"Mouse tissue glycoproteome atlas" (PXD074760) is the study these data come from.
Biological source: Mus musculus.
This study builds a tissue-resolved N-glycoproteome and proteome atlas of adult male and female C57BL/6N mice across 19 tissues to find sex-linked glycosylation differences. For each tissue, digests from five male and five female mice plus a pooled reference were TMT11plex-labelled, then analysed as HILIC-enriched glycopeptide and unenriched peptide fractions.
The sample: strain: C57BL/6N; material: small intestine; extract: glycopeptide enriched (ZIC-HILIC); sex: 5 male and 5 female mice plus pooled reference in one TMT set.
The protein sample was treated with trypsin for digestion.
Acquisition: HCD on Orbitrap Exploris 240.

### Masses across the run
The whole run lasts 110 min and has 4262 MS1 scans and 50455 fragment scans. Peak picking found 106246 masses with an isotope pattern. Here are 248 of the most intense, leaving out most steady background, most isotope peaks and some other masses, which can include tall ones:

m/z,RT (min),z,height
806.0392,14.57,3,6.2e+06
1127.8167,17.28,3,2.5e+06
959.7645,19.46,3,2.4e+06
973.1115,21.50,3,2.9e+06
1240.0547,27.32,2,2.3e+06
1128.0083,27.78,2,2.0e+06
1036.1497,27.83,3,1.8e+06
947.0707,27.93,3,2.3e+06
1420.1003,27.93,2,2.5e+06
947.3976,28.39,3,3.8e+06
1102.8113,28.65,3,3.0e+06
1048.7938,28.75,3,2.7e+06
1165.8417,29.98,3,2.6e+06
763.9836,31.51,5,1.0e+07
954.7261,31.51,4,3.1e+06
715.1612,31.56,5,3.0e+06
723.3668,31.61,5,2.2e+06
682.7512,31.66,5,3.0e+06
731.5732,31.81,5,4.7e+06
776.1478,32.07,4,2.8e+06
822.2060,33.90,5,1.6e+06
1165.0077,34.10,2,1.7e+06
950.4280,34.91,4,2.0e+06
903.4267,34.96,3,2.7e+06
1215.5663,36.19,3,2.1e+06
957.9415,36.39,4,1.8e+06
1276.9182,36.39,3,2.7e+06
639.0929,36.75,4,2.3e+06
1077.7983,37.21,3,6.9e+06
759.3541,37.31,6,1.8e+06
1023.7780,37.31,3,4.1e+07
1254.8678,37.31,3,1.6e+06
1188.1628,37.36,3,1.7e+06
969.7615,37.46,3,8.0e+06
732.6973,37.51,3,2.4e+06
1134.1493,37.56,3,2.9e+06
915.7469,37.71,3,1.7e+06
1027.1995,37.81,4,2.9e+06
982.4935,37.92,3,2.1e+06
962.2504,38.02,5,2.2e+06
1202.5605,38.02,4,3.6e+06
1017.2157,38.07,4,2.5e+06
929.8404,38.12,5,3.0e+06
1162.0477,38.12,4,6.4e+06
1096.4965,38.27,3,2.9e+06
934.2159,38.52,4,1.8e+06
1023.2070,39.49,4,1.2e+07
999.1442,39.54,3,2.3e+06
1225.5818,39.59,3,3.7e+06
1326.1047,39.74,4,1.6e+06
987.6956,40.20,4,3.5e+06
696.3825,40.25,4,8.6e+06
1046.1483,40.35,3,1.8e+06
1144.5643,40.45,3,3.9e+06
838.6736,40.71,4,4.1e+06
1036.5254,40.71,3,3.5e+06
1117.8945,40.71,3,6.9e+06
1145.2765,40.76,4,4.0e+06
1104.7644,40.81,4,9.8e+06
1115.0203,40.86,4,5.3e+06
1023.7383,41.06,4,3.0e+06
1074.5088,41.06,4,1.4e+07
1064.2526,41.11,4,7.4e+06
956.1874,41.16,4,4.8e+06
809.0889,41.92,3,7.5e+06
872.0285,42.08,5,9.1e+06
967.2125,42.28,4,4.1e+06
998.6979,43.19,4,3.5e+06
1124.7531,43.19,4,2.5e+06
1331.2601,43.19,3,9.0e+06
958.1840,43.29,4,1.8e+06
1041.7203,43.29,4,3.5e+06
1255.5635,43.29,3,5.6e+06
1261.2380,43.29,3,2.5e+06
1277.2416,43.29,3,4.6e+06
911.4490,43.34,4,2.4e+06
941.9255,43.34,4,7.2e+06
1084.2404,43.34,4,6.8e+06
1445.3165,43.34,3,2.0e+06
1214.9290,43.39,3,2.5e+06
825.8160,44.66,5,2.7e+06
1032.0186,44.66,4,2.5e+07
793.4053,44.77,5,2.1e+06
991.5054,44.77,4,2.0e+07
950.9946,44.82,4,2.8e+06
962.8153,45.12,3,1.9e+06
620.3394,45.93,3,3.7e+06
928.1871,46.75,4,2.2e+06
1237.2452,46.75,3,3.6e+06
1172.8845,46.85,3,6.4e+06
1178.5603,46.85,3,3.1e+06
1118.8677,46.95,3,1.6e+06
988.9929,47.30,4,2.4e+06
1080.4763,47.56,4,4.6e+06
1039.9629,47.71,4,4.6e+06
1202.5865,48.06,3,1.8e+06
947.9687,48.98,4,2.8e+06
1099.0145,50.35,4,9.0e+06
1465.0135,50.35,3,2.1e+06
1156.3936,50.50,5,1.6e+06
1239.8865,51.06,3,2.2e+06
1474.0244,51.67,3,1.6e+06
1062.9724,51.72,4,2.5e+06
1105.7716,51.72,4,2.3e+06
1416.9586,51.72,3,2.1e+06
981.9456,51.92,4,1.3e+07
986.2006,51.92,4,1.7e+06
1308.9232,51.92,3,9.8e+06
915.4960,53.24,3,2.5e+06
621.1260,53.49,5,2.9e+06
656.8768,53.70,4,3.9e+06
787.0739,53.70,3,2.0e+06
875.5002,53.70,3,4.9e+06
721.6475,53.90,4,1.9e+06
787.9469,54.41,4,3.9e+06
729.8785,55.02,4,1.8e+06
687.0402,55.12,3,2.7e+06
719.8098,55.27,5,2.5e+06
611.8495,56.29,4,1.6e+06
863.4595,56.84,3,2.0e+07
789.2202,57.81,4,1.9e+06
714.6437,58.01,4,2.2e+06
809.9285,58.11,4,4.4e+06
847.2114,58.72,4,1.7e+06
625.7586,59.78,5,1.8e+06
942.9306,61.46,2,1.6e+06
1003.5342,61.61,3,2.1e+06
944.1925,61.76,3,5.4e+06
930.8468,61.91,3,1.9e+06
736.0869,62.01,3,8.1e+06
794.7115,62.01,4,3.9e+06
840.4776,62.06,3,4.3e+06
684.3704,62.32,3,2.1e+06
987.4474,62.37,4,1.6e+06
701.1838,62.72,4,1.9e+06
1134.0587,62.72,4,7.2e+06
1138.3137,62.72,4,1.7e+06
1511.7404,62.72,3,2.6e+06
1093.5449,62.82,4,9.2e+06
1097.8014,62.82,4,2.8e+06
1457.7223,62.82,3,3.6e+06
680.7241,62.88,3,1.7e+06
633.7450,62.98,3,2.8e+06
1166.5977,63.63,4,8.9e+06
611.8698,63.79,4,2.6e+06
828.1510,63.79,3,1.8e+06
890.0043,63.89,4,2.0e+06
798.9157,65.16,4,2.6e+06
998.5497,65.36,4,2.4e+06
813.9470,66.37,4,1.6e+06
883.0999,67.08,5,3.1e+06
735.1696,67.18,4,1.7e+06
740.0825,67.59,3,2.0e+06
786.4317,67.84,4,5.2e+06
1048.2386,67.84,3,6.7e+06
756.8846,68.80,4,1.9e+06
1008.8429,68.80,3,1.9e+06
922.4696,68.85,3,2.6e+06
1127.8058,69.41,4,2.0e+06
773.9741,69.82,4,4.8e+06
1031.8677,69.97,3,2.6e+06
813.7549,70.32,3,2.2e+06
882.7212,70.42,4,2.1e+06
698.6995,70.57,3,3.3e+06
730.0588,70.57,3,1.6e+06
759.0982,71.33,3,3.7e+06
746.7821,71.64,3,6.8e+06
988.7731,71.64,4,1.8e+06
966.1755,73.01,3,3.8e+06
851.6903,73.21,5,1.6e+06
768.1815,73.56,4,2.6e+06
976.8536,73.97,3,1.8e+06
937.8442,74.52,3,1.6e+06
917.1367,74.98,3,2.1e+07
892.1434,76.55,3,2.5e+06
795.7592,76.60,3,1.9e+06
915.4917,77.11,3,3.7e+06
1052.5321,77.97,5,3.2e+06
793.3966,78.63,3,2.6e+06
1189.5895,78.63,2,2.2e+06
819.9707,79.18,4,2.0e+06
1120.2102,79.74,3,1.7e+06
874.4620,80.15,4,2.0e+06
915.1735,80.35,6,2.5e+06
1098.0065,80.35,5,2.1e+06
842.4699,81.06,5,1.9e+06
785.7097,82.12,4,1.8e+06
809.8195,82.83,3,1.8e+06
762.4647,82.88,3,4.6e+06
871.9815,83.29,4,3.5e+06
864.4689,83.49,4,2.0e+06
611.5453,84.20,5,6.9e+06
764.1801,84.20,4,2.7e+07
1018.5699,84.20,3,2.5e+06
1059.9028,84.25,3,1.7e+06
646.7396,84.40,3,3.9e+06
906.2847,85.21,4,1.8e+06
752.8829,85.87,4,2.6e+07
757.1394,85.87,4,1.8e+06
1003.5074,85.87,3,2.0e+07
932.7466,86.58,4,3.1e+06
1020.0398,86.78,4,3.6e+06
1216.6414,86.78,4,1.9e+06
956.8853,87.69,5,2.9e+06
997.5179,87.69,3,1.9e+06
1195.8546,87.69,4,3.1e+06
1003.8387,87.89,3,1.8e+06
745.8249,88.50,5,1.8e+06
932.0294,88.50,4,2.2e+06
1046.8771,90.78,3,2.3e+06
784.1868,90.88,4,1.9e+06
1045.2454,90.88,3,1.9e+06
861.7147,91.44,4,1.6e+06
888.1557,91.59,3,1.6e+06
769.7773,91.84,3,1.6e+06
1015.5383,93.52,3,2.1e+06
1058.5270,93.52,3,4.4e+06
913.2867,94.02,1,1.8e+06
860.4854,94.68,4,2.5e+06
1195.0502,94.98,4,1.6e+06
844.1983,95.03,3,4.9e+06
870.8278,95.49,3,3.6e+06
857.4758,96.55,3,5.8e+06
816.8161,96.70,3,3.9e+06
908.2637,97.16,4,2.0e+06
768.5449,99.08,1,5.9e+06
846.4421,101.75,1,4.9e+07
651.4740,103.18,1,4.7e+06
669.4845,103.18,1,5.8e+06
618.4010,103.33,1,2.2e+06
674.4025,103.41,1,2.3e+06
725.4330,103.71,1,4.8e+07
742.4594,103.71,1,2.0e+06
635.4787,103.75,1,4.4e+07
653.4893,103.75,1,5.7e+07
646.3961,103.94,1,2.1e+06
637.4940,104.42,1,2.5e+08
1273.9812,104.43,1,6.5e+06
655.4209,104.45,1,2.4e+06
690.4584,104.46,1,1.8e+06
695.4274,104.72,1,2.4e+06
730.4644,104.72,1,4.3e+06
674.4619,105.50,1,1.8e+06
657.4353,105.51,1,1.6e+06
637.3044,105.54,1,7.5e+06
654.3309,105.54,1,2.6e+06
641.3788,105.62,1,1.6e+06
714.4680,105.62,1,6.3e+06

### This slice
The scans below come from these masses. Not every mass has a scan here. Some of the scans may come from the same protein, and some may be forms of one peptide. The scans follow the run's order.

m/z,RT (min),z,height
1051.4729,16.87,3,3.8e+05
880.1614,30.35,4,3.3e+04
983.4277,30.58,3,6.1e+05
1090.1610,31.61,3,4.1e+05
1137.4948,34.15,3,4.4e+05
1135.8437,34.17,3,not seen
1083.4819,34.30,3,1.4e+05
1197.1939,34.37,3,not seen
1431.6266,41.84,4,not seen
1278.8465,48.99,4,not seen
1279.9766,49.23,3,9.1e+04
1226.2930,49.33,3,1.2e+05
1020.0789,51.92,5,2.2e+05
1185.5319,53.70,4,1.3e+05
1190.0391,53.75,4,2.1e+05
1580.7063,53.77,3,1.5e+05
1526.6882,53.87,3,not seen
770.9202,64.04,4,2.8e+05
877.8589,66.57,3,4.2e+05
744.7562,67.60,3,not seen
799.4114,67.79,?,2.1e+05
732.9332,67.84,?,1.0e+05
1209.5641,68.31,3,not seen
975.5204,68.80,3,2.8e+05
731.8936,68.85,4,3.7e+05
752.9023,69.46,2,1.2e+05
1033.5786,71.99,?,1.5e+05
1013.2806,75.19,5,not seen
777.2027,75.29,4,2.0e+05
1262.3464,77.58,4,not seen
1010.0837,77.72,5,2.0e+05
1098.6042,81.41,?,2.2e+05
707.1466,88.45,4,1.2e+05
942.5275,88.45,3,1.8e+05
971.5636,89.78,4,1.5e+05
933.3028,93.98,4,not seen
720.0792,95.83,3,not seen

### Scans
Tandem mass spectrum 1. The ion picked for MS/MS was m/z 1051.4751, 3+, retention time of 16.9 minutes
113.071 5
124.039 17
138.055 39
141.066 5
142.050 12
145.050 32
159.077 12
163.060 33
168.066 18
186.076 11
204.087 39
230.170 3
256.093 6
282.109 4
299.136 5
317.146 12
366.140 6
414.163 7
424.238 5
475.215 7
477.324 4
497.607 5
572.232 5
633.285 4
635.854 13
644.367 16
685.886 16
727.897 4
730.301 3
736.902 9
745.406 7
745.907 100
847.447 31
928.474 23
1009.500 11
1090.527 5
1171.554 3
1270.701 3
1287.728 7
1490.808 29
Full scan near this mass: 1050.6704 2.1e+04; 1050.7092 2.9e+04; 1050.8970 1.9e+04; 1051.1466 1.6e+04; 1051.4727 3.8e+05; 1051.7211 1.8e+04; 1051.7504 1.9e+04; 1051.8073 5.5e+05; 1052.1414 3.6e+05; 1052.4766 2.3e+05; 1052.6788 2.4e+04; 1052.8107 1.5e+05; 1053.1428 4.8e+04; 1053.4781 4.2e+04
Ion assignments: none
Possible identities: unassigned

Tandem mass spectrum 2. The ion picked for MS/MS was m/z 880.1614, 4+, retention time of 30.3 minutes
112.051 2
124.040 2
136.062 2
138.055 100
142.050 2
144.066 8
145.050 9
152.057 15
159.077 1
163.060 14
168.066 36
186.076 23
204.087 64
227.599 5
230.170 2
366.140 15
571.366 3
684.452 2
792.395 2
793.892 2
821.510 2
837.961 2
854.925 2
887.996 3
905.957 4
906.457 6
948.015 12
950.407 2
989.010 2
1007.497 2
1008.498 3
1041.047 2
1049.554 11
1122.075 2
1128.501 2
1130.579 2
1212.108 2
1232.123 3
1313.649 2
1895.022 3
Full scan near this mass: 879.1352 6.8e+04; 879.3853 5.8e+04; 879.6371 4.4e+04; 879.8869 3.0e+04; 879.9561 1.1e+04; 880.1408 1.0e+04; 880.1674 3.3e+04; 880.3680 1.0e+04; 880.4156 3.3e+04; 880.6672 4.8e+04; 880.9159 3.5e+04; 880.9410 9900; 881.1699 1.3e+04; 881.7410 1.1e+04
Ion assignments:
| m/z | ion |
|---|---|
| 138.055 | HexNAc fragment oxonium |
| 144.066 | HexNAc fragment oxonium |
| 159.077 | internal TG |
| 168.066 | HexNAc-2H2O oxonium |
| 186.076 | HexNAc-H2O oxonium |
| 204.087 | HexNAc oxonium |
| 230.170 | tag ion |
| 366.140 | HexHexNAc oxonium |
| 571.366 | b3 |
| 684.452 | b4 |
| 821.510 | b5 |
| 948.015 | Y1^2 |
| 1008.498 | y9 |
| 1049.554 | Y2^2 |
| 1130.579 | Y3^2 |
| 1895.022 | Y1 |
Possible identities: {"(tmt)-DIILHSTGHN(HexNAc5Hex5)ISR": 0.90}
Source protein: Leucyl-cystinyl aminopeptidase (Lnpep, Q8C129)

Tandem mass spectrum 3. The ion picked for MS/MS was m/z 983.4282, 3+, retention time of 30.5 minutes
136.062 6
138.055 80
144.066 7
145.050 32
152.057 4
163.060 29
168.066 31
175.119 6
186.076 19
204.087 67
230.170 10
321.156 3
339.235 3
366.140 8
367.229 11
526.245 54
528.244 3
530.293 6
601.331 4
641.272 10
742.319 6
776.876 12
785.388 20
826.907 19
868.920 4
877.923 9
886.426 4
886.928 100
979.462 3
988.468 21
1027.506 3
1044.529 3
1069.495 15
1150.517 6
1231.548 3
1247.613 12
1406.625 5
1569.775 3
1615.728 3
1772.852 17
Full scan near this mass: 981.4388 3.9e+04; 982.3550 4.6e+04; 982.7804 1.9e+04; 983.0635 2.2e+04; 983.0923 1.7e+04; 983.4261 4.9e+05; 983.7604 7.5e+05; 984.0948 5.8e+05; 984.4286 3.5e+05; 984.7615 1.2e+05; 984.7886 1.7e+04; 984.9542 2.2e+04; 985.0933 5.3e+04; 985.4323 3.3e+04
Ion assignments: none
Possible identities: not identified

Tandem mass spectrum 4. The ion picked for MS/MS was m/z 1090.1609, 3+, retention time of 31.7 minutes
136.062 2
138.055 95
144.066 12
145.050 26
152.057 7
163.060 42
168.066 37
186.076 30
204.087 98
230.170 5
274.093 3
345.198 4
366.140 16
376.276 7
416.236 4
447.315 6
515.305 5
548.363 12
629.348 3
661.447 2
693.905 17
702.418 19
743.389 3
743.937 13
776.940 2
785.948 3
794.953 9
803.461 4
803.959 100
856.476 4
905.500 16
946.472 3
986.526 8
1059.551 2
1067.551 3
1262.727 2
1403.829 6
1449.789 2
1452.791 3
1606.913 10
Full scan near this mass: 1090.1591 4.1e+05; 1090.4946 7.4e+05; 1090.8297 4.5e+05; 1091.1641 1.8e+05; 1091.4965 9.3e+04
Ion assignments:
| m/z | ion |
|---|---|
| 138.055 | HexNAc fragment oxonium |
| 144.066 | HexNAc fragment oxonium |
| 168.066 | HexNAc-2H2O oxonium |
| 186.076 | HexNAc-H2O oxonium |
| 204.087 | HexNAc oxonium |
| 230.170 | tag ion |
| 345.198 | b1 |
| 366.140 | HexHexNAc oxonium |
| 376.276 | y1 |
| 416.236 | b2 |
| 447.315 | y2 |
| 515.305 | b3 |
| 548.363 | y3 |
| 629.348 | b4 |
| 661.447 | y4 |
| 702.418 | Y0^2 |
| 743.389 | b5 |
| 803.959 | Y1^2 |
| 856.476 | b6 |
| 905.500 | Y2^2 |
| 986.526 | Y3^2 |
| 1067.551 | Y4^2 |
| 1403.829 | Y0 |
| 1606.913 | Y1 |
Possible identities: {"(tmt)-DAVNN(HexNAc2Hex9)ITAK(tmt)": 0.90}
Source protein: Voltage-dependent calcium channel subunit alpha-2/delta-1 (Cacna2d1, O08532)

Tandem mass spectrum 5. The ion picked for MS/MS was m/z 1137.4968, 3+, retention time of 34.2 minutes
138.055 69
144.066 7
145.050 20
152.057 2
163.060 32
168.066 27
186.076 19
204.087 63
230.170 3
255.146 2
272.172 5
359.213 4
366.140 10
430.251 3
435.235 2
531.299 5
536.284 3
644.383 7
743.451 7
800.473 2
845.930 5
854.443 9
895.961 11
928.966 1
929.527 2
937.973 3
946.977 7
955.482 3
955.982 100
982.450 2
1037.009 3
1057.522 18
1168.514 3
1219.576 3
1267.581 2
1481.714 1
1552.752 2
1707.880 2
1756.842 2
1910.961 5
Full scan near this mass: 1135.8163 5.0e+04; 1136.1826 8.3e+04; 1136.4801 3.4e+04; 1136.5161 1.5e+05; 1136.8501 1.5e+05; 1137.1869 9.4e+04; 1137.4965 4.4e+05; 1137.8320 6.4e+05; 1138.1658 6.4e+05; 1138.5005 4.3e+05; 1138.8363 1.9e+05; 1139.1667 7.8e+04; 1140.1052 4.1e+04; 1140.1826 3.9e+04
Ion assignments:
| m/z | ion |
|---|---|
| 138.055 | HexNAc fragment oxonium |
| 144.066 | HexNAc fragment oxonium |
| 168.066 | HexNAc-2H2O oxonium |
| 186.076 | HexNAc-H2O oxonium |
| 204.087 | HexNAc oxonium |
| 230.170 | tag ion |
| 255.146 | y2-NH3 |
| 272.172 | y2 |
| 359.213 | b1 |
| 366.140 | HexHexNAc oxonium |
| 430.251 | b2 |
| 435.235 | y3 |
| 531.299 | b3 |
| 536.284 | y4 |
| 644.383 | b4 |
| 743.451 | b5 |
| 800.473 | b6 |
| 854.443 | Y0^2 |
| 955.982 | Y1^2 |
| 1057.522 | Y2^2 |
| 1219.576 | Y4^2 |
| 1707.880 | Y0 |
| 1910.961 | Y1 |
Possible identities: {"(tmt)-EATIVGEN(HexNAc2Hex8)ETYPR": 0.90}
Source protein: Protein sel-1 homolog 1 (Sel1l, Q9Z2G6)

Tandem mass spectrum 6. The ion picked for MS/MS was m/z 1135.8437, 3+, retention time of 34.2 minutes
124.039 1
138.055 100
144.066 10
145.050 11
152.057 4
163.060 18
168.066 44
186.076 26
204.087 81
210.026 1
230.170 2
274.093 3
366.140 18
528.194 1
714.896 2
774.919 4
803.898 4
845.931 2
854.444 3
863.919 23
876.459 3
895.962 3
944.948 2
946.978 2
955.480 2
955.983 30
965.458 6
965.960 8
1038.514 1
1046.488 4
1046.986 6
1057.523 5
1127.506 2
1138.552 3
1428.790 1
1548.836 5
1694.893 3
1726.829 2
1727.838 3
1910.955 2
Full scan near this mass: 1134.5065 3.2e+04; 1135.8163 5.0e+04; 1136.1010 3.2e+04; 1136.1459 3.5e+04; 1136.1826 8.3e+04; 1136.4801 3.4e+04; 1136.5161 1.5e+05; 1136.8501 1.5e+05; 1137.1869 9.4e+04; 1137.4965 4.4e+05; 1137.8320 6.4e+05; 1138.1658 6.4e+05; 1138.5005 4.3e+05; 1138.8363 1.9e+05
Ion assignments: none
Possible identities: not identified

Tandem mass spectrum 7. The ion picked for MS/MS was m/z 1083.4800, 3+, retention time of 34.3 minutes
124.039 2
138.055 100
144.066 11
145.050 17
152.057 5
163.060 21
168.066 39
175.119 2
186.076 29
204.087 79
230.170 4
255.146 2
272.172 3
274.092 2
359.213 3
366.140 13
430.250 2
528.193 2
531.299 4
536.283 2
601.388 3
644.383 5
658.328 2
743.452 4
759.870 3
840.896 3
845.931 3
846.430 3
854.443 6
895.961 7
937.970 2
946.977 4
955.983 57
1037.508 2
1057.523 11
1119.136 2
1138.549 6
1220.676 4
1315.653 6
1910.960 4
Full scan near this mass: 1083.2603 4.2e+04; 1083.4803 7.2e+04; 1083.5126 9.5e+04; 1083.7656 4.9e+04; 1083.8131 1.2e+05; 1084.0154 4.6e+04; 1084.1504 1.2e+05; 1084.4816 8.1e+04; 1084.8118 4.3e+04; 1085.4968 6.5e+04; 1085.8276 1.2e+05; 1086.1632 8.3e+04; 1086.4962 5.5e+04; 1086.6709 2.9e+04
Ion assignments:
| m/z | ion |
|---|---|
| 138.055 | HexNAc fragment oxonium |
| 144.066 | HexNAc fragment oxonium |
| 168.066 | HexNAc-2H2O oxonium |
| 175.119 | y1 |
| 186.076 | HexNAc-H2O oxonium |
| 204.087 | HexNAc oxonium |
| 230.170 | tag ion |
| 255.146 | y2-NH3 |
| 272.172 | y2 |
| 359.213 | b1 |
| 366.140 | HexHexNAc oxonium |
| 430.250 | b2 |
| 528.193 | Hex2HexNAc oxonium |
| 531.299 | b3 |
| 536.283 | y4 |
| 644.383 | b4 |
| 743.452 | b5 |
| 854.443 | Y0^2 |
| 955.983 | Y1^2 |
| 1057.523 | Y2^2 |
| 1138.549 | Y3^2 |
| 1910.960 | Y1 |
Possible identities: {"(tmt)-EATIVGEN(HexNAc2Hex7)ETYPR": 0.90}
Source protein: Protein sel-1 homolog 1 (Sel1l, Q9Z2G6)

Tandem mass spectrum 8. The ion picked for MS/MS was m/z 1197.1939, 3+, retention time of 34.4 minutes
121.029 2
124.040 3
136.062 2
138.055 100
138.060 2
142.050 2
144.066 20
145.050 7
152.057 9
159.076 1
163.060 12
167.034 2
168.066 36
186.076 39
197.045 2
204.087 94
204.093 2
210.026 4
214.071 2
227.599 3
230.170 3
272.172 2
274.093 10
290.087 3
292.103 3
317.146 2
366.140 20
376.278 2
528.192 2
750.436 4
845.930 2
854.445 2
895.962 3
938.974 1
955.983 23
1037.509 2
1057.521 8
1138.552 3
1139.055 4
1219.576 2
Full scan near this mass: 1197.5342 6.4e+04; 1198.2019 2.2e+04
Ion assignments: none
Possible identities: no reliable match

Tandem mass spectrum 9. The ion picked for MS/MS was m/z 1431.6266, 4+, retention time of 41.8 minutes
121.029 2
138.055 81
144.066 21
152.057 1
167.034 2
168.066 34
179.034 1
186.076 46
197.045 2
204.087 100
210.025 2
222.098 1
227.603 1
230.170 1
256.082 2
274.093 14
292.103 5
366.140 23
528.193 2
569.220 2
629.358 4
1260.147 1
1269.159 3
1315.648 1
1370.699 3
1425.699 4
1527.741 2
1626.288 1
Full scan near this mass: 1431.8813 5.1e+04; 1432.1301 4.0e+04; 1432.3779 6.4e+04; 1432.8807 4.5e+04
Ion assignments: none
Possible identities: unknown

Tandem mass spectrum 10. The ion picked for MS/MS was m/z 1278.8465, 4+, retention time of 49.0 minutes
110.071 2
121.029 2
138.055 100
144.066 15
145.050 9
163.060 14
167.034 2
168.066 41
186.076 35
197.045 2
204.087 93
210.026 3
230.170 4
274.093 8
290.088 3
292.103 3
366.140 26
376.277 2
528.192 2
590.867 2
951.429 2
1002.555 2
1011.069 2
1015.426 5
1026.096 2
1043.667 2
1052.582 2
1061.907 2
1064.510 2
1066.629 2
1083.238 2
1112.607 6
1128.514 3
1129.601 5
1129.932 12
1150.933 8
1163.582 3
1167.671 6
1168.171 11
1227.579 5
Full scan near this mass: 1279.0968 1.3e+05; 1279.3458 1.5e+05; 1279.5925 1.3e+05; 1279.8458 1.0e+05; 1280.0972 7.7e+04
Ion assignments:
| m/z | ion |
|---|---|
| 110.071 | imm H |
| 138.055 | HexNAc fragment oxonium |
| 144.066 | HexNAc fragment oxonium |
| 168.066 | HexNAc-2H2O oxonium |
| 186.076 | HexNAc-H2O oxonium |
| 204.087 | HexNAc oxonium |
| 230.170 | tag ion |
| 366.140 | HexHexNAc oxonium |
| 376.277 | y1 |
| 528.192 | Hex2HexNAc oxonium |
| 590.867 | y5^2 |
| 951.429 | b7-CH4SO |
| 1002.555 | y13-NH3^2 |
| 1011.069 | y13^2 |
| 1015.426 | b7 |
| 1043.667 | y4 |
| 1064.510 | b8-CH4SO |
| 1083.238 | Y0^3 |
| 1128.514 | b8 |
| 1150.933 | Y1^3 |
| 1163.582 | b9-CH4SO |
| 1227.579 | b9 |
Possible identities: {"(tmt)-M(ox)YSEGSDIVPQSNETALHYFK(tmt)K(tmt) with an N-glycan of about 1865 Da, composition not settled": 0.90}
Source protein: Protein sel-1 homolog 1 (Sel1l, Q9Z2G6)

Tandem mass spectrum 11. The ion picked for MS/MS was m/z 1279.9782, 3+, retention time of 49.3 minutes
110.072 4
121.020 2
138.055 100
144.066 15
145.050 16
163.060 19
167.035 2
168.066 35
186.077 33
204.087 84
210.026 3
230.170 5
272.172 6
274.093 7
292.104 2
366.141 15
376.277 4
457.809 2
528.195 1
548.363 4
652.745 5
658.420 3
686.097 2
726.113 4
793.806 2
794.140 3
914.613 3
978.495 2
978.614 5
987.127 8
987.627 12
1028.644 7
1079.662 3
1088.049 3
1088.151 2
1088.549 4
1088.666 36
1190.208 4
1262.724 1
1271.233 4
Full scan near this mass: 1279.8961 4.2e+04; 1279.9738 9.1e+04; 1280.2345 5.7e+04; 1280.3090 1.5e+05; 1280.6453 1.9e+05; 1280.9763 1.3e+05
Ion assignments:
| m/z | ion |
|---|---|
| 138.055 | HexNAc fragment oxonium |
| 144.066 | HexNAc fragment oxonium |
| 168.066 | HexNAc-2H2O oxonium |
| 186.077 | HexNAc-H2O oxonium |
| 204.087 | HexNAc oxonium |
| 230.170 | tag ion |
| 366.141 | HexHexNAc oxonium |
| 376.277 | y1 |
| 457.809 | b4^2 |
| 528.195 | Hex2HexNAc oxonium |
| 548.363 | y3 |
| 658.420 | Y0^3 |
| 726.113 | Y1^3 |
| 793.806 | Y2^3 |
| 794.140 | Y2^3+i |
| 914.613 | b4 |
| 987.127 | Y0^2 |
| 987.627 | Y0^2+i |
| 1088.666 | Y1^2 |
| 1190.208 | Y2^2 |
| 1271.233 | Y3^2 |
Possible identities: {"(tmt)-VLK(tmt)DAVNNITAK(tmt) plus an N-glycan near 1865 Da; its composition is open": 0.90}
Source protein: Voltage-dependent calcium channel subunit alpha-2/delta-1 (Cacna2d1, O08532)

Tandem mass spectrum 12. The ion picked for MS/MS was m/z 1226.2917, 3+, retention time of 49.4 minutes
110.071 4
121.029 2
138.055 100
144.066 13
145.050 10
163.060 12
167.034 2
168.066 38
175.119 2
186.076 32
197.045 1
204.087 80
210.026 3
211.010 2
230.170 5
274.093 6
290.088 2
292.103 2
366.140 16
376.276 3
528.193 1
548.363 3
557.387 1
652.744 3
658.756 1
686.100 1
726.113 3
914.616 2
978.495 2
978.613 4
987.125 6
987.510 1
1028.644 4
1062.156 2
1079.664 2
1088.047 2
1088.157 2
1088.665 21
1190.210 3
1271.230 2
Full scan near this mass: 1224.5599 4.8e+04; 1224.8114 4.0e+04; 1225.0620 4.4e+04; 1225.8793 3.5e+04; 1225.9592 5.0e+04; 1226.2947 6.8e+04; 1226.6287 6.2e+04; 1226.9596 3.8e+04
Ion assignments:
| m/z | ion |
|---|---|
| 138.055 | HexNAc fragment oxonium |
| 144.066 | HexNAc fragment oxonium |
| 168.066 | HexNAc-2H2O oxonium |
| 186.076 | HexNAc-H2O oxonium |
| 204.087 | HexNAc oxonium |
| 230.170 | tag ion |
| 366.140 | HexHexNAc oxonium |
| 376.276 | y1 |
| 528.193 | Hex2HexNAc oxonium |
| 548.363 | y3 |
| 726.113 | Y1^3 |
| 914.616 | b4 |
| 987.125 | Y0^2 |
| 1088.665 | Y1^2 |
| 1190.210 | Y2^2 |
| 1271.230 | Y3^2 |
Possible identities: {"(tmt)-VLK(tmt)DAVNNITAK(tmt) carrying about 1703 Da of N-glycan of unsettled composition, taking the precursor as the M+1 isotope peak": 0.90}
Source protein: Voltage-dependent calcium channel subunit alpha-2/delta-1 (Cacna2d1, O08532)

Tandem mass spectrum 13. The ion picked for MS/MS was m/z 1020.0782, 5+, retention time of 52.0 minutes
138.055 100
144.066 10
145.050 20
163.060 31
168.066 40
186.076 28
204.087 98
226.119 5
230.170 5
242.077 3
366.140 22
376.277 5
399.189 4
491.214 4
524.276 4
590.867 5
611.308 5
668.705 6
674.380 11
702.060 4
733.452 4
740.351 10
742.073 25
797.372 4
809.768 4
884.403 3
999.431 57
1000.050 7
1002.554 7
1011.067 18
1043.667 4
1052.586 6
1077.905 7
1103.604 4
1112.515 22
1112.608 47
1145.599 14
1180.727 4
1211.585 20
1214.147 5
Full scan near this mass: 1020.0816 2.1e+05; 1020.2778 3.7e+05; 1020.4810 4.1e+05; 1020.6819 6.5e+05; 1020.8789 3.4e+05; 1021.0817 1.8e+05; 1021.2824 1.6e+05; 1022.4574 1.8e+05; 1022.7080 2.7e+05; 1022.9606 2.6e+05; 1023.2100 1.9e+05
Ion assignments:
| m/z | ion |
|---|---|
| 138.055 | HexNAc fragment oxonium |
| 144.066 | HexNAc fragment oxonium |
| 168.066 | HexNAc-2H2O oxonium |
| 186.076 | HexNAc-H2O oxonium |
| 204.087 | HexNAc oxonium |
| 226.119 | internal PQ |
| 230.170 | tag ion |
| 366.140 | HexHexNAc oxonium |
| 376.277 | y1 |
| 524.276 | b2 |
| 590.867 | y5^2 |
| 611.308 | b3 |
| 674.380 | y13^3 |
| 733.452 | y8^2 |
| 740.351 | b4 |
| 797.372 | b5 |
| 884.403 | b6 |
| 999.431 | b7 |
| 1002.554 | y13-NH3^2 |
| 1011.067 | y13^2 |
| 1043.667 | y4 |
| 1077.905 | Y0^3 |
| 1112.515 | b8 |
| 1145.599 | Y1^3 |
| 1180.727 | y5 |
| 1211.585 | b9 |
Possible identities: {"(tmt)-MYSEGSDIVPQSN(HexNAc2Hex9)ETALHYFK(tmt)K(tmt)": 0.90}
Source protein: Protein sel-1 homolog 1 (Sel1l, Q9Z2G6)

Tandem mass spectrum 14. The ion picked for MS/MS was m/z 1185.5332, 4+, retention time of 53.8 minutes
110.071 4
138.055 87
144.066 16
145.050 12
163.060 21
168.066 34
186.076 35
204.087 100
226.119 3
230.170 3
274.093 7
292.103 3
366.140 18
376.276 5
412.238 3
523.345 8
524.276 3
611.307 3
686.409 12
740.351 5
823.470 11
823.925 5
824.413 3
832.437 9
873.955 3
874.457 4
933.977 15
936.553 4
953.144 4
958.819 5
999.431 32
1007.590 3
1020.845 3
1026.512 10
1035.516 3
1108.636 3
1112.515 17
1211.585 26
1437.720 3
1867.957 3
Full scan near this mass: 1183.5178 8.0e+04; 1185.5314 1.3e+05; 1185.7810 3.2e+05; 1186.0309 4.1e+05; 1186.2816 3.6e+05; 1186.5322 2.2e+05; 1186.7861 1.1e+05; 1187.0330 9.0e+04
Ion assignments:
| m/z | ion |
|---|---|
| 110.071 | imm H |
| 138.055 | HexNAc fragment oxonium |
| 144.066 | HexNAc fragment oxonium |
| 168.066 | HexNAc-2H2O oxonium |
| 186.076 | HexNAc-H2O oxonium |
| 204.087 | HexNAc oxonium |
| 226.119 | internal PQ |
| 230.170 | tag ion |
| 366.140 | HexHexNAc oxonium |
| 376.276 | y1 |
| 412.238 | y4^2 |
| 523.345 | y2 |
| 524.276 | b2 |
| 611.307 | b3 |
| 686.409 | y3 |
| 740.351 | b4 |
| 823.470 | y4 |
| 823.925 | y12-NH3^2 |
| 832.437 | y12^2 |
| 936.553 | y5 |
| 958.819 | Y0^3 |
| 999.431 | b7 |
| 1007.590 | y6 |
| 1026.512 | Y1^3 |
| 1108.636 | y7 |
| 1112.515 | b8 |
| 1211.585 | b9 |
| 1437.720 | Y0^2 |
Possible identities: {"(tmt)-MYSEGSDIVPQSNETALHYFK(tmt), glycosylated (about 1865 Da of glycan, composition uncertain)": 0.90}
Source protein: Protein sel-1 homolog 1 (Sel1l, Q9Z2G6)

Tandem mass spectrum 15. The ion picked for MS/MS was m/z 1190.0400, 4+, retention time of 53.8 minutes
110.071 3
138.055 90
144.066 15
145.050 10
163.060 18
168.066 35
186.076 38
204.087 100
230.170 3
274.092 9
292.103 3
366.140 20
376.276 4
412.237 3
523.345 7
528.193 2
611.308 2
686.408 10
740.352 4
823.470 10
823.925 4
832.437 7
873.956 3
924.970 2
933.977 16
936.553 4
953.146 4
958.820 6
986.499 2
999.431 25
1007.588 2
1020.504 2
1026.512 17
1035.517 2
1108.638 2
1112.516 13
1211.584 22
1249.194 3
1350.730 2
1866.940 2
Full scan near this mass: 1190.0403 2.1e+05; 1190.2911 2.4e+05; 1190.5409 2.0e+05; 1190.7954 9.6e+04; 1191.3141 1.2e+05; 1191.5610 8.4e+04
Ion assignments:
| m/z | ion |
|---|---|
| 110.071 | imm H |
| 138.055 | HexNAc fragment oxonium |
| 144.066 | HexNAc fragment oxonium |
| 168.066 | HexNAc-2H2O oxonium |
| 186.076 | HexNAc-H2O oxonium |
| 204.087 | HexNAc oxonium |
| 230.170 | tag ion |
| 274.092 | NeuAc-H2O oxonium |
| 292.103 | NeuAc oxonium |
| 366.140 | HexHexNAc oxonium |
| 376.276 | y1 |
| 412.237 | y4^2 |
| 523.345 | y2 |
| 528.193 | Hex2HexNAc oxonium |
| 611.308 | b3 |
| 686.408 | y3 |
| 740.352 | b4 |
| 823.470 | y4 |
| 823.925 | y12-NH3^2 |
| 832.437 | y12^2 |
| 936.553 | y5 |
| 958.820 | Y0^3 |
| 999.431 | b7 |
| 1007.588 | y6 |
| 1026.512 | Y1^3 |
| 1108.638 | y7 |
| 1112.516 | b8 |
| 1211.584 | b9 |
Possible identities: {"(tmt)-MYSEGSDIVPQSNETALHYFK(tmt) carrying about 1882 Da of N-glycan of unsettled composition, taking the precursor as the M+1 isotope peak": 0.90}
Source protein: Protein sel-1 homolog 1 (Sel1l, Q9Z2G6)

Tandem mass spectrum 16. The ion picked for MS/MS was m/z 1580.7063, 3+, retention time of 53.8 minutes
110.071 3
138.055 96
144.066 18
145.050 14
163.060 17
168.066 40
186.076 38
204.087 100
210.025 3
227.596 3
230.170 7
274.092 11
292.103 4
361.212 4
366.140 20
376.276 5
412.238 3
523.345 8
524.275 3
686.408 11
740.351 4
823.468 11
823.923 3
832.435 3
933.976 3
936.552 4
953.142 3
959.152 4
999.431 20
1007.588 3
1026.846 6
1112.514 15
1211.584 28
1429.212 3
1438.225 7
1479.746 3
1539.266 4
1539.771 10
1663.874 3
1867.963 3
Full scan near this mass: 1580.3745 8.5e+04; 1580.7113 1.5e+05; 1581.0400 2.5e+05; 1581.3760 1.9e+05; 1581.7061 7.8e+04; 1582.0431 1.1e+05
Ion assignments: none
Possible identities: no peptide assigned

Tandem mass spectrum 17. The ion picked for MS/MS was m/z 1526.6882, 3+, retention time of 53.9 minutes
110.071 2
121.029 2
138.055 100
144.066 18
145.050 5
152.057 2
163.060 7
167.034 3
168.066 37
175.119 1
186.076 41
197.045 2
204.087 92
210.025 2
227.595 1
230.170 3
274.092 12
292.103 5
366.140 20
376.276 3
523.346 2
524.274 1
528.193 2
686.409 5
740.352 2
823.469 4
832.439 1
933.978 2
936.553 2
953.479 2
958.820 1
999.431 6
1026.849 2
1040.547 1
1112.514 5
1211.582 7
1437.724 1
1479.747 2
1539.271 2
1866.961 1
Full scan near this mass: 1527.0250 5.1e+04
Ion assignments:
| m/z | ion |
|---|---|
| 110.071 | imm H |
| 138.055 | HexNAc fragment oxonium |
| 144.066 | HexNAc fragment oxonium |
| 168.066 | HexNAc-2H2O oxonium |
| 186.076 | HexNAc-H2O oxonium |
| 204.087 | HexNAc oxonium |
| 230.170 | tag ion |
| 366.140 | HexHexNAc oxonium |
| 376.276 | y1 |
| 523.346 | y2 |
| 524.274 | b2 |
| 528.193 | Hex2HexNAc oxonium |
| 686.409 | y3 |
| 740.352 | b4 |
| 823.469 | y4 |
| 832.439 | y12^2 |
| 936.553 | y5 |
| 958.820 | Y0^3 |
| 999.431 | b7 |
| 1112.514 | b8 |
| 1211.582 | b9 |
| 1437.724 | Y0^2 |
| 1539.271 | Y1^2 |
Possible identities: {"(tmt)-MYSEGSDIVPQSNETALHYFK(tmt) carrying about 1703 Da of N-glycan of unsettled composition, taking the precursor as the M+1 isotope peak": 0.90}
Source protein: Protein sel-1 homolog 1 (Sel1l, Q9Z2G6)

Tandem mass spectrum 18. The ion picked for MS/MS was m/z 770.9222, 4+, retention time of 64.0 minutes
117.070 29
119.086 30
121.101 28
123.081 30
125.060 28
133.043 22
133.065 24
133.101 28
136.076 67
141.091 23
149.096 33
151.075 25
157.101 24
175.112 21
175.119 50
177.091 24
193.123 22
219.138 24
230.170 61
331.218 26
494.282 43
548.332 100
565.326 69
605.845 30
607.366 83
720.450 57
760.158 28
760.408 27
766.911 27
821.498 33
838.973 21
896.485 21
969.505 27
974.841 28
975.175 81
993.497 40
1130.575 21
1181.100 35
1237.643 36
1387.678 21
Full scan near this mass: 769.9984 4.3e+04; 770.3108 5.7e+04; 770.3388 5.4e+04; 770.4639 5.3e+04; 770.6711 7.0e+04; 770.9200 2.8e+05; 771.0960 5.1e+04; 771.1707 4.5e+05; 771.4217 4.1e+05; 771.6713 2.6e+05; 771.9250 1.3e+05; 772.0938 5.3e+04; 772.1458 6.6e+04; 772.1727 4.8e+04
Ion assignments:
| m/z | ion |
|---|---|
| 133.043 | imm C(cam) |
| 136.076 | imm Y |
| 175.119 | y1 |
| 230.170 | tag ion |
| 331.218 | b1 |
| 494.282 | b2 |
| 548.332 | y7^2 |
| 565.326 | y12^3 |
| 605.845 | y8^2 |
| 607.366 | b3 |
| 720.450 | b4 |
| 821.498 | b5 |
| 838.973 | y12-NH3^2 |
| 896.485 | y13-NH3^2 |
| 969.505 | b20^3 |
| 993.497 | b14^2 |
| 1130.575 | y16^2 |
| 1181.100 | y17^2 |
| 1237.643 | y18^2 |
| 1387.678 | b9 |
Possible identities: {"(tmt)-TYIITC(cam)QYDVLRDDGLMYVK(tmt)R": 0.90}
Source protein: Arylacetamide deacetylase (Aadac, Q99PG0)

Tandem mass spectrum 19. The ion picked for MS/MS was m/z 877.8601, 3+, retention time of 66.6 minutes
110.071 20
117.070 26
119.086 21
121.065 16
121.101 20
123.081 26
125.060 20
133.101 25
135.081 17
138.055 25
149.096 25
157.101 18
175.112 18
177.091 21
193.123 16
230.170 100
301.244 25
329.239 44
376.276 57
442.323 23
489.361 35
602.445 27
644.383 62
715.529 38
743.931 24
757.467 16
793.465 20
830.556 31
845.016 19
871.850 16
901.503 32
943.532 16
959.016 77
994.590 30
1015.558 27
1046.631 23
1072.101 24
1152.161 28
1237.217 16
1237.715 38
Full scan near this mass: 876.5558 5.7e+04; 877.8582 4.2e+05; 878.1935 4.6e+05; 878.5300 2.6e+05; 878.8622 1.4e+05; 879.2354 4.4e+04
Ion assignments:
| m/z | ion |
|---|---|
| 230.170 | tag ion |
| 301.244 | a1 |
| 329.239 | b1 |
| 376.276 | y1 |
| 442.323 | b2 |
| 489.361 | y2 |
| 602.445 | y3 |
| 644.383 | b4 |
| 715.529 | y4 |
| 743.931 | b10^2 |
| 757.467 | b5 |
| 793.465 | b11^2 |
| 830.556 | y5 |
| 845.016 | y11^2 |
| 871.850 | parent-H2O^3 |
| 901.503 | b13^2 |
| 943.532 | b7 |
| 959.016 | b14^2 |
| 994.590 | y14^2 |
| 1015.558 | b15^2 |
| 1046.631 | y7 |
| 1072.101 | b16^2 |
| 1152.161 | y17^2 |
Possible identities: {"(tmt)-VLSDLGEGEK(tmt)VTDDIIIK(tmt)": 0.99}
Source protein: Plastin-1 (Pls1, Q3V0K9)

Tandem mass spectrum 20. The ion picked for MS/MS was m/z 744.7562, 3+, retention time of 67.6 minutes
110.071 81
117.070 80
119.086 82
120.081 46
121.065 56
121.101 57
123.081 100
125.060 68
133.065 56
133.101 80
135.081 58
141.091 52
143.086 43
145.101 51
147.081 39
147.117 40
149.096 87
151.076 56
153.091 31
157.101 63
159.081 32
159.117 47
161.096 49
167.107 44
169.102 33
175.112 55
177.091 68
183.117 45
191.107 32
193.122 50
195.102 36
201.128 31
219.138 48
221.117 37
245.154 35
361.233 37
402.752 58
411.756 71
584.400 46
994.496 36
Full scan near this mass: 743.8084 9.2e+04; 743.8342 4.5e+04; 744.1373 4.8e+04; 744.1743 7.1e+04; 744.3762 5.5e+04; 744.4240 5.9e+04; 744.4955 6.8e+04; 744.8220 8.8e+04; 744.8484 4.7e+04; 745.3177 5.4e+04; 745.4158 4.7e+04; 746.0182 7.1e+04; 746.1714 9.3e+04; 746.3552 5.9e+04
Ion assignments:
| m/z | ion |
|---|---|
| 110.071 | imm H |
| 120.081 | imm F |
| 361.233 | b5^2 |
| 402.752 | b6-H2O^2 |
| 411.756 | b6^2 |
| 584.400 | b4 |
| 994.496 | y10 |
Possible identities: {"(tmt)-IGAIHTVVFAGFSAESLAGR": 0.60, "other": 0.40}
Source protein: Acetyl-coenzyme A synthetase 2-like, mitochondrial (Acss1, Q99NB1), if the peptide is right

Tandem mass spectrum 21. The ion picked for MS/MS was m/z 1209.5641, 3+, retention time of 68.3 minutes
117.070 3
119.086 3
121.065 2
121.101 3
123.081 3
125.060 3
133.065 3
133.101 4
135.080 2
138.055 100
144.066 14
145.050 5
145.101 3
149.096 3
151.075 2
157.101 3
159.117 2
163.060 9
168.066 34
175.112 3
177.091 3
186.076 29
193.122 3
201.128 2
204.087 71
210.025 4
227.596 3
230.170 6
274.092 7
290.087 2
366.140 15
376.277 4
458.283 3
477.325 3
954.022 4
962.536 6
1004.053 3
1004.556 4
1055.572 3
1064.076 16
Ion assignments: none
Possible identities: no reliable match

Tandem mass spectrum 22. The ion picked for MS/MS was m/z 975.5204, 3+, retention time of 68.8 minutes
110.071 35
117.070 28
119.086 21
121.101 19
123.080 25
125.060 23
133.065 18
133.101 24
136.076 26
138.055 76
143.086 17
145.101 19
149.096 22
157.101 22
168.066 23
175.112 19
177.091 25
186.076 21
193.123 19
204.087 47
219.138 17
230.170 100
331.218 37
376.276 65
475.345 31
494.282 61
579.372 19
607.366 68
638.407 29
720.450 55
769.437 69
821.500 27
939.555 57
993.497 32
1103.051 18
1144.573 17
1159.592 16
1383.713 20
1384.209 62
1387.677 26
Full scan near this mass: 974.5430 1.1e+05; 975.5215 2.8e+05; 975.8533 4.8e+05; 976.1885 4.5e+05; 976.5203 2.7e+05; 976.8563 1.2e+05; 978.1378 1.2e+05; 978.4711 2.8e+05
Relative to scan 18, the neutral mass is about 156.12 Da lighter. Recurring here: scan 18's b1, b2, b3, b4, b5, b9 and b14^2. Moved by the same mass, divided by the ion's charge: that scan's y17^2 to 1103.051 (y16^2 here), y18^2 to 1159.592 (y17^2 here).
Ion assignments:
| m/z | ion |
|---|---|
| 136.076 | imm Y |
| 230.170 | tag ion |
| 331.218 | b1 |
| 376.276 | y1 |
| 475.345 | y2 |
| 494.282 | b2 |
| 579.372 | a3 |
| 607.366 | b3 |
| 638.407 | y3 |
| 720.450 | b4 |
| 821.500 | b5 |
| 939.555 | y6 |
| 993.497 | b14^2 |
| 1103.051 | y16^2 |
| 1159.592 | y17^2 |
| 1387.677 | b9 |
Possible identities: {"(tmt)-TYIITC(cam)QYDVLRDDGLMYVK(tmt)": 0.99}
Source protein: Arylacetamide deacetylase (Aadac, Q99PG0)

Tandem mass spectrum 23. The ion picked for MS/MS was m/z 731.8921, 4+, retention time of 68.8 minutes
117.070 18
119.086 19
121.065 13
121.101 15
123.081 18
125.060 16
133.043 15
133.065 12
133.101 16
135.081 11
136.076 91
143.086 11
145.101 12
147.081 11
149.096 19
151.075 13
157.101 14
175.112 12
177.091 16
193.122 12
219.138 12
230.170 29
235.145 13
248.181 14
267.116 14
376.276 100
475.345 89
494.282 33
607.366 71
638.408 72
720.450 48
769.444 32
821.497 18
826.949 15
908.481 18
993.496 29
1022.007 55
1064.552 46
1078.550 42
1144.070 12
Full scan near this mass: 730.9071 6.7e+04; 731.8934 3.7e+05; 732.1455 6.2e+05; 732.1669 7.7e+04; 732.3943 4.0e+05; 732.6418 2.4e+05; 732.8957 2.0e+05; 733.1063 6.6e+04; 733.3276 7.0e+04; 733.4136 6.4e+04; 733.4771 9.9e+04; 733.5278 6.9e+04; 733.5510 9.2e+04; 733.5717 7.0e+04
Same neutral mass as scan 22, in a different charge state and at about the same time. Shared peaks include scan 22's b2, b3, b4, b5, b14^2, y1, y2 and y3.
Ion assignments:
| m/z | ion |
|---|---|
| 133.043 | imm C(cam) |
| 136.076 | imm Y |
| 230.170 | tag ion |
| 376.276 | y1 |
| 475.345 | y2 |
| 494.282 | b2 |
| 607.366 | b3 |
| 638.408 | y3 |
| 720.450 | b4 |
| 769.444 | y4 |
| 821.497 | b5 |
| 826.949 | y12^2 |
| 908.481 | y13^2 |
| 993.496 | b14^2 |
| 1022.007 | b15^2 |
| 1078.550 | b16^2 |
| 1144.070 | b17^2 |
Possible identities: {"(tmt)-TYIITC(cam)QYDVLRDDGLMYVK(tmt)": 0.99}
Source protein: Arylacetamide deacetylase (Aadac, Q99PG0)

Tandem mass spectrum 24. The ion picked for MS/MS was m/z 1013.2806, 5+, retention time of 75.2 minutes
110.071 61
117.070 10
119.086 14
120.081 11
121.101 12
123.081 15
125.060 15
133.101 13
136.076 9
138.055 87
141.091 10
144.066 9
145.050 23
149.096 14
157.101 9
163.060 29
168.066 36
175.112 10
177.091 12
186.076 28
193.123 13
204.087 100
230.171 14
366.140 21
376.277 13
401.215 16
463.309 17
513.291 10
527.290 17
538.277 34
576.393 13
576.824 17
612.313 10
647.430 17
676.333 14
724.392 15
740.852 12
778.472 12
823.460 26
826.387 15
Ion assignments: none
Possible identities: no reliable match

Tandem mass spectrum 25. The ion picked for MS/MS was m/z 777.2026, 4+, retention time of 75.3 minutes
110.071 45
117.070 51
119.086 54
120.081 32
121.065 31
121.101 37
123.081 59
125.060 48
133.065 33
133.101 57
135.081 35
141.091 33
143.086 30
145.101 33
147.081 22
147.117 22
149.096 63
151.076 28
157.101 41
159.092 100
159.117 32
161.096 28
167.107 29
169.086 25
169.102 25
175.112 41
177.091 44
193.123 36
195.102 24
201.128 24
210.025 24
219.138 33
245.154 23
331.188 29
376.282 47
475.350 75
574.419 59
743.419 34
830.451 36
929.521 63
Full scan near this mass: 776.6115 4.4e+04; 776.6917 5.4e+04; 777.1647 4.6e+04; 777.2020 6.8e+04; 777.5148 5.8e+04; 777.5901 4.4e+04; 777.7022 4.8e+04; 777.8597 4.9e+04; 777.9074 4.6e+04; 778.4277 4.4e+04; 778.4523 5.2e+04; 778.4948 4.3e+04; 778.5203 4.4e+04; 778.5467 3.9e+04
Ion assignments:
| m/z | ion |
|---|---|
| 159.092 | imm W |
| 376.282 | y1 |
| 475.350 | y2 |
| 574.419 | y3 |
| 743.419 | b5 |
| 830.451 | b6 |
| 929.521 | b7 |
Possible identities: {"(tmt)-EVVADSVWVDVK(tmt)DSC(cam)IGTLVVK(tmt)": 0.90}
Source protein: Complement C3 (C3, P01027)

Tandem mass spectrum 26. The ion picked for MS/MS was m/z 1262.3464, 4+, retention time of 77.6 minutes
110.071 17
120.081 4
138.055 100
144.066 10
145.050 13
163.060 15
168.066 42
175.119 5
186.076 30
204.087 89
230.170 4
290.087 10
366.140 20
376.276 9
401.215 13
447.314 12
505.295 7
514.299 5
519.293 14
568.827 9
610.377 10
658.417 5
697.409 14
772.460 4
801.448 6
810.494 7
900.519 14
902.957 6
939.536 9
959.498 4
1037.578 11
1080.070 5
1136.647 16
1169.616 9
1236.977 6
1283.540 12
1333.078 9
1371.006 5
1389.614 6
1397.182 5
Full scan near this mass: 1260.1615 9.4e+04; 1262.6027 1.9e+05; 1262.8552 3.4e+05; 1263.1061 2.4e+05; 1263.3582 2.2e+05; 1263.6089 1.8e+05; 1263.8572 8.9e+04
Ion assignments: none
Possible identities: no confident match

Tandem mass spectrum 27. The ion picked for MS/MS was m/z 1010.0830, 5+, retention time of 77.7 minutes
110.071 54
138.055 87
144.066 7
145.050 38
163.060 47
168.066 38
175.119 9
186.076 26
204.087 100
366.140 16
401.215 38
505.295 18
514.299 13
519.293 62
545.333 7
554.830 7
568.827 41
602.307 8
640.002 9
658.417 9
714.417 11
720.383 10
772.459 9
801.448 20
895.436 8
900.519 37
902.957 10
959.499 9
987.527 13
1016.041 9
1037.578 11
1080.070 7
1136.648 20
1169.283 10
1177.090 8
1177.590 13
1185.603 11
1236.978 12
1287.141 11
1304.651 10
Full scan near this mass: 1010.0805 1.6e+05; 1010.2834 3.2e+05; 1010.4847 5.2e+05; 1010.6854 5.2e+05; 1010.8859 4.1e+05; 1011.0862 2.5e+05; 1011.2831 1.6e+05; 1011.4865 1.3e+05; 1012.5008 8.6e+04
Ion assignments:
| m/z | ion |
|---|---|
| 110.071 | imm H |
| 138.055 | HexNAc fragment oxonium |
| 144.066 | HexNAc fragment oxonium |
| 168.066 | HexNAc-2H2O oxonium |
| 175.119 | y1 |
| 186.076 | HexNAc-H2O oxonium |
| 204.087 | HexNAc oxonium |
| 366.140 | HexHexNAc oxonium |
| 401.215 | y3 |
| 514.299 | y4 |
| 519.293 | b7^2 |
| 545.333 | b3 |
| 568.827 | b8^2 |
| 602.307 | b14^3 |
| 640.002 | b15^3 |
| 658.417 | b4 |
| 714.417 | y6 |
| 720.383 | b17^3 |
| 772.459 | b5 |
| 801.448 | y7 |
| 900.519 | b6 |
| 902.957 | b14^2 |
| 959.499 | b15^2 |
| 987.527 | y8 |
| 1016.041 | b16^2 |
| 1037.578 | b7 |
| 1080.070 | b17^2 |
| 1136.648 | b8 |
| 1169.283 | Y0^3 |
| 1177.090 | y20-NH3^2 |
| 1177.590 | y20-NH3^2+i |
| 1185.603 | y20^2 |
| 1236.978 | Y1^3 |
Possible identities: {"(tmt)-AMLLNQHVPMESSHLLQFVN(HexNAc2Hex7)WSSLLPER": 0.90}
Source protein: Arylacetamide deacetylase (Aadac, Q99PG0)

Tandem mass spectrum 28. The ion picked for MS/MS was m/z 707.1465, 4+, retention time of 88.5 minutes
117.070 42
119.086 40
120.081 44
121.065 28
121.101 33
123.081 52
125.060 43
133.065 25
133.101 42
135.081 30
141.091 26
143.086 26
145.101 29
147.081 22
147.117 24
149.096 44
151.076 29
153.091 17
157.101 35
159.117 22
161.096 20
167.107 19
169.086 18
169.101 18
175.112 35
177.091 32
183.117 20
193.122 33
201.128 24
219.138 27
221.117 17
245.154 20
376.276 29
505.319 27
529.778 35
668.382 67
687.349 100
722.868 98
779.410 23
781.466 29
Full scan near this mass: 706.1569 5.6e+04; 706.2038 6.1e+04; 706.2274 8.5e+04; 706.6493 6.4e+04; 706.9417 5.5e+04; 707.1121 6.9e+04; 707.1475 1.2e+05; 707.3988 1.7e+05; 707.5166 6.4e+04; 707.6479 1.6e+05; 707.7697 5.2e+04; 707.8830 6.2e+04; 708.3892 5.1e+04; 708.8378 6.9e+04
Ion assignments:
| m/z | ion |
|---|---|
| 120.081 | imm F |
| 376.276 | y1 |
| 505.319 | y2 |
| 529.778 | b7^2 |
| 668.382 | y3 |
| 687.349 | b10^2 |
| 722.868 | b11^2 |
| 779.410 | b12^2 |
| 781.466 | y4 |
Possible identities: {"(tmt)-VNHLYSDLSDALVIFQLYEK(tmt)": 0.90}
Source protein: Plastin-2 (Lcp1, Q61233)

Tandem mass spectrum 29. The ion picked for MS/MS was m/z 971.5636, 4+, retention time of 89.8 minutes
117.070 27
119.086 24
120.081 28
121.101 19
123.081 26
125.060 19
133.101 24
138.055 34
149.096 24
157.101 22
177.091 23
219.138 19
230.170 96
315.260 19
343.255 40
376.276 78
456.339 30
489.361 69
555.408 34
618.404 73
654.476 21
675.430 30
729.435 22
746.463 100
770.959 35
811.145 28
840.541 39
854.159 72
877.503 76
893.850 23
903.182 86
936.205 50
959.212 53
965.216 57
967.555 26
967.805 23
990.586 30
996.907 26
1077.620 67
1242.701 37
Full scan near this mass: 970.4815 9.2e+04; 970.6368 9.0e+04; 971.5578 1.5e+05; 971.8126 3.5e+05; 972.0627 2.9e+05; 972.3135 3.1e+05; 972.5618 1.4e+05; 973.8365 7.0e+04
Ion assignments:
| m/z | ion |
|---|---|
| 120.081 | imm F |
| 230.170 | tag ion |
| 315.260 | a1 |
| 343.255 | b1 |
| 376.276 | y1 |
| 456.339 | b2 |
| 489.361 | y2 |
| 555.408 | b3 |
| 618.404 | y3 |
| 654.476 | b4 |
| 729.435 | y4-NH3 |
| 746.463 | y4 |
| 770.959 | b10^2 |
| 811.145 | b16^3 |
| 840.541 | b6 |
| 854.159 | b17^3 |
| 877.503 | y5 |
| 903.182 | b18^3 |
| 936.205 | b19^3 |
| 965.216 | b20^3 |
| 990.586 | y6 |
| 1077.620 | y7 |
Possible identities: {"(tmt)-ILVVADNNK(tmt)DGK(tmt)ISFEEFVSLMQELK(tmt)": 0.99}
Source protein: Plastin-1 (Pls1, Q3V0K9)

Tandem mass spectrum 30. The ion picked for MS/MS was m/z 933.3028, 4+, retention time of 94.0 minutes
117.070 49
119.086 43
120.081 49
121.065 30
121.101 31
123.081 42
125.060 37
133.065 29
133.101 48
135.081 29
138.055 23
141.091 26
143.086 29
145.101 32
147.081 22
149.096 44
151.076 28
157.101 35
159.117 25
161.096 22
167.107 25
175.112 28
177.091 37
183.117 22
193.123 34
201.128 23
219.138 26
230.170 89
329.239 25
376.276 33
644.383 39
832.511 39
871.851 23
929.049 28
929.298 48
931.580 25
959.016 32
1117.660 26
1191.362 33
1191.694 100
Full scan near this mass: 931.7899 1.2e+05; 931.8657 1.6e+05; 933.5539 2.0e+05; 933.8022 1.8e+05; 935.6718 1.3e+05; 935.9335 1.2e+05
Compared with scan 19, this peptide measures about 1098.62 Da heavier. Shared peaks include that scan's b1, b4, b14^2 and y1.
Ion assignments:
| m/z | ion |
|---|---|
| 230.170 | tag ion |
| 329.239 | b1 |
| 376.276 | y1 |
| 644.383 | b4 |
| 832.511 | y5 |
| 871.851 | b18^3 |
| 929.049 | parent-NH3^4 |
| 929.298 | parent-NH3^4+i |
| 931.580 | y6 |
| 959.016 | b14^2 |
| 1117.660 | y7 |
Possible identities: {"(tmt)-VLSDLGEGEK(tmt)VTDDIIIK(tmt)WVNQTLK(tmt)": 0.90}
Source protein: Plastin-1 (Pls1, Q3V0K9)

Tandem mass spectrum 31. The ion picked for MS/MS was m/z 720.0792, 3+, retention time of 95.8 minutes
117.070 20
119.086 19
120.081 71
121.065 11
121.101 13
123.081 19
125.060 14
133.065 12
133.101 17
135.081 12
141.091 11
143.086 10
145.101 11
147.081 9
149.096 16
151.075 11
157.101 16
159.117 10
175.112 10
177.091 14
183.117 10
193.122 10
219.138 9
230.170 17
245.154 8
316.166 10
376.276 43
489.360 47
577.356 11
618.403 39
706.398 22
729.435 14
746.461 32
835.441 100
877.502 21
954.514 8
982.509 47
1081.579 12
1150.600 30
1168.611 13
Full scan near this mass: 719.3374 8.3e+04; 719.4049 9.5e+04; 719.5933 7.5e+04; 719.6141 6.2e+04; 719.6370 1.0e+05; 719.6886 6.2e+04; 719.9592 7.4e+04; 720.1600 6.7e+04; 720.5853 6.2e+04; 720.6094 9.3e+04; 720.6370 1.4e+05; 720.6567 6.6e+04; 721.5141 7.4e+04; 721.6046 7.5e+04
Relative to scan 29, this peptide measures about 1725.01 Da lighter. The peaks in common include scan 29's y1, y2, y3, y4 and y5.
Ion assignments:
| m/z | ion |
|---|---|
| 120.081 | imm F |
| 230.170 | tag ion |
| 376.276 | y1 |
| 489.360 | y2 |
| 577.356 | b3 |
| 618.403 | y3 |
| 706.398 | b4 |
| 729.435 | y4-NH3 |
| 746.461 | y4 |
| 835.441 | b5 |
| 877.502 | y5 |
| 954.514 | a6 |
| 982.509 | b6 |
| 1081.579 | b7 |
| 1150.600 | b8-H2O |
| 1168.611 | b8 |
Possible identities: {"(tmt)-ISFEEFVSLMQELK(tmt)": 0.90}
Source protein: Plastin-1 (Pls1, Q3V0K9)

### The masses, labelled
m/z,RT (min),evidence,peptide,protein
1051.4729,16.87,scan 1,not assigned,-
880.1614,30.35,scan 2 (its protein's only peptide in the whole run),(tmt)-DIILHSTGHN(HexNAc5Hex5)ISR,Lnpep (rests on one peptide)
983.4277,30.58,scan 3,not assigned,-
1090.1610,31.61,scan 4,(tmt)-DAVNN(HexNAc2Hex9)ITAK(tmt),Cacna2d1
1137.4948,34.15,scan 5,(tmt)-EATIVGEN(HexNAc2Hex8)ETYPR,Sel1l
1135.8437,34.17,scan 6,not assigned,-
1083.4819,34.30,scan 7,(tmt)-EATIVGEN(HexNAc2Hex7)ETYPR,Sel1l
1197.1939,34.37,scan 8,not assigned,-
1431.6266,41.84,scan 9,not assigned,-
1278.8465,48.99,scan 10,(tmt)-M(ox)YSEGSDIVPQSNETALHYFK(tmt)K(tmt) plus an N-glycan near 1865 Da; its composition is open,Sel1l
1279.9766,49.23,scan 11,"(tmt)-VLK(tmt)DAVNNITAK(tmt) with an N-glycan of about 1865 Da, composition not settled",Cacna2d1
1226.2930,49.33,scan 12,"(tmt)-VLK(tmt)DAVNNITAK(tmt) carrying about 1703 Da of N-glycan of unsettled composition, taking the precursor as the M+1 isotope peak",Cacna2d1
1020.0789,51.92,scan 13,(tmt)-MYSEGSDIVPQSN(HexNAc2Hex9)ETALHYFK(tmt)K(tmt),Sel1l
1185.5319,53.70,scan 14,"(tmt)-MYSEGSDIVPQSNETALHYFK(tmt) with an N-glycan of about 1865 Da, composition not settled",Sel1l
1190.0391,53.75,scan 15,"(tmt)-MYSEGSDIVPQSNETALHYFK(tmt), glycosylated (about 1882 Da of glycan, composition uncertain), taking the precursor as the M+1 isotope peak",Sel1l
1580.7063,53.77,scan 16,not assigned,-
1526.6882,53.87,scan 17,"(tmt)-MYSEGSDIVPQSNETALHYFK(tmt), glycosylated (about 1703 Da of glycan, composition uncertain), taking the precursor as the M+1 isotope peak",Sel1l
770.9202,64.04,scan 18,(tmt)-TYIITC(cam)QYDVLRDDGLMYVK(tmt)R,Aadac
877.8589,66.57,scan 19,(tmt)-VLSDLGEGEK(tmt)VTDDIIIK(tmt),Pls1
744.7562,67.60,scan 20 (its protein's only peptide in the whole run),(tmt)-IGAIHTVVFAGFSAESLAGR (uncertain),"Acss1, if the peptide is right (rests on one peptide)"
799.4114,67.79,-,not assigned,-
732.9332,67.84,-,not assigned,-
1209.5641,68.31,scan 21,not assigned,-
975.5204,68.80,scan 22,(tmt)-TYIITC(cam)QYDVLRDDGLMYVK(tmt),Aadac
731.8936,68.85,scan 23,(tmt)-TYIITC(cam)QYDVLRDDGLMYVK(tmt),Aadac
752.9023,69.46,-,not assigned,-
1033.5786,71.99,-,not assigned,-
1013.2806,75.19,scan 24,not assigned,-
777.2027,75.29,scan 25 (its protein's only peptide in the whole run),(tmt)-EVVADSVWVDVK(tmt)DSC(cam)IGTLVVK(tmt),C3 (rests on one peptide)
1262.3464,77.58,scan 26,not assigned,-
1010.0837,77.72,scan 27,(tmt)-AMLLNQHVPMESSHLLQFVN(HexNAc2Hex7)WSSLLPER,Aadac
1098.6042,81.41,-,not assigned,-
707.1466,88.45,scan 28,(tmt)-VNHLYSDLSDALVIFQLYEK(tmt),Lcp1
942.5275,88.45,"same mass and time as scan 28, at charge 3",(tmt)-VNHLYSDLSDALVIFQLYEK(tmt),Lcp1
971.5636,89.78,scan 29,(tmt)-ILVVADNNK(tmt)DGK(tmt)ISFEEFVSLMQELK(tmt),Pls1
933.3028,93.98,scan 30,(tmt)-VLSDLGEGEK(tmt)VTDDIIIK(tmt)WVNQTLK(tmt),Pls1
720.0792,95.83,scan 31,(tmt)-ISFEEFVSLMQELK(tmt),Pls1

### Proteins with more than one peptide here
- Scans 4, 11 and 12: 2 peptides of Voltage-dependent calcium channel subunit alpha-2/delta-1 (Cacna2d1, O08532). These scans cover residues 317-328 of its 1103 residues.
- Scans 5, 7, 10, 13, 14, 15 and 17: 3 peptides of Protein sel-1 homolog 1 (Sel1l, Q9Z2G6). These scans cover residues 415-436 and 597-609 of its 790 residues.
- Scans 18, 22, 23 and 27: 3 peptides of Arylacetamide deacetylase (Aadac, Q99PG0). These scans cover residues 262-289 and 334-354 of its 398 residues.
- Scans 19, 29, 30 and 31: 4 peptides of Plastin-1 (Pls1, Q3V0K9). These scans cover residues 59-84 and 508-532 of its 630 residues.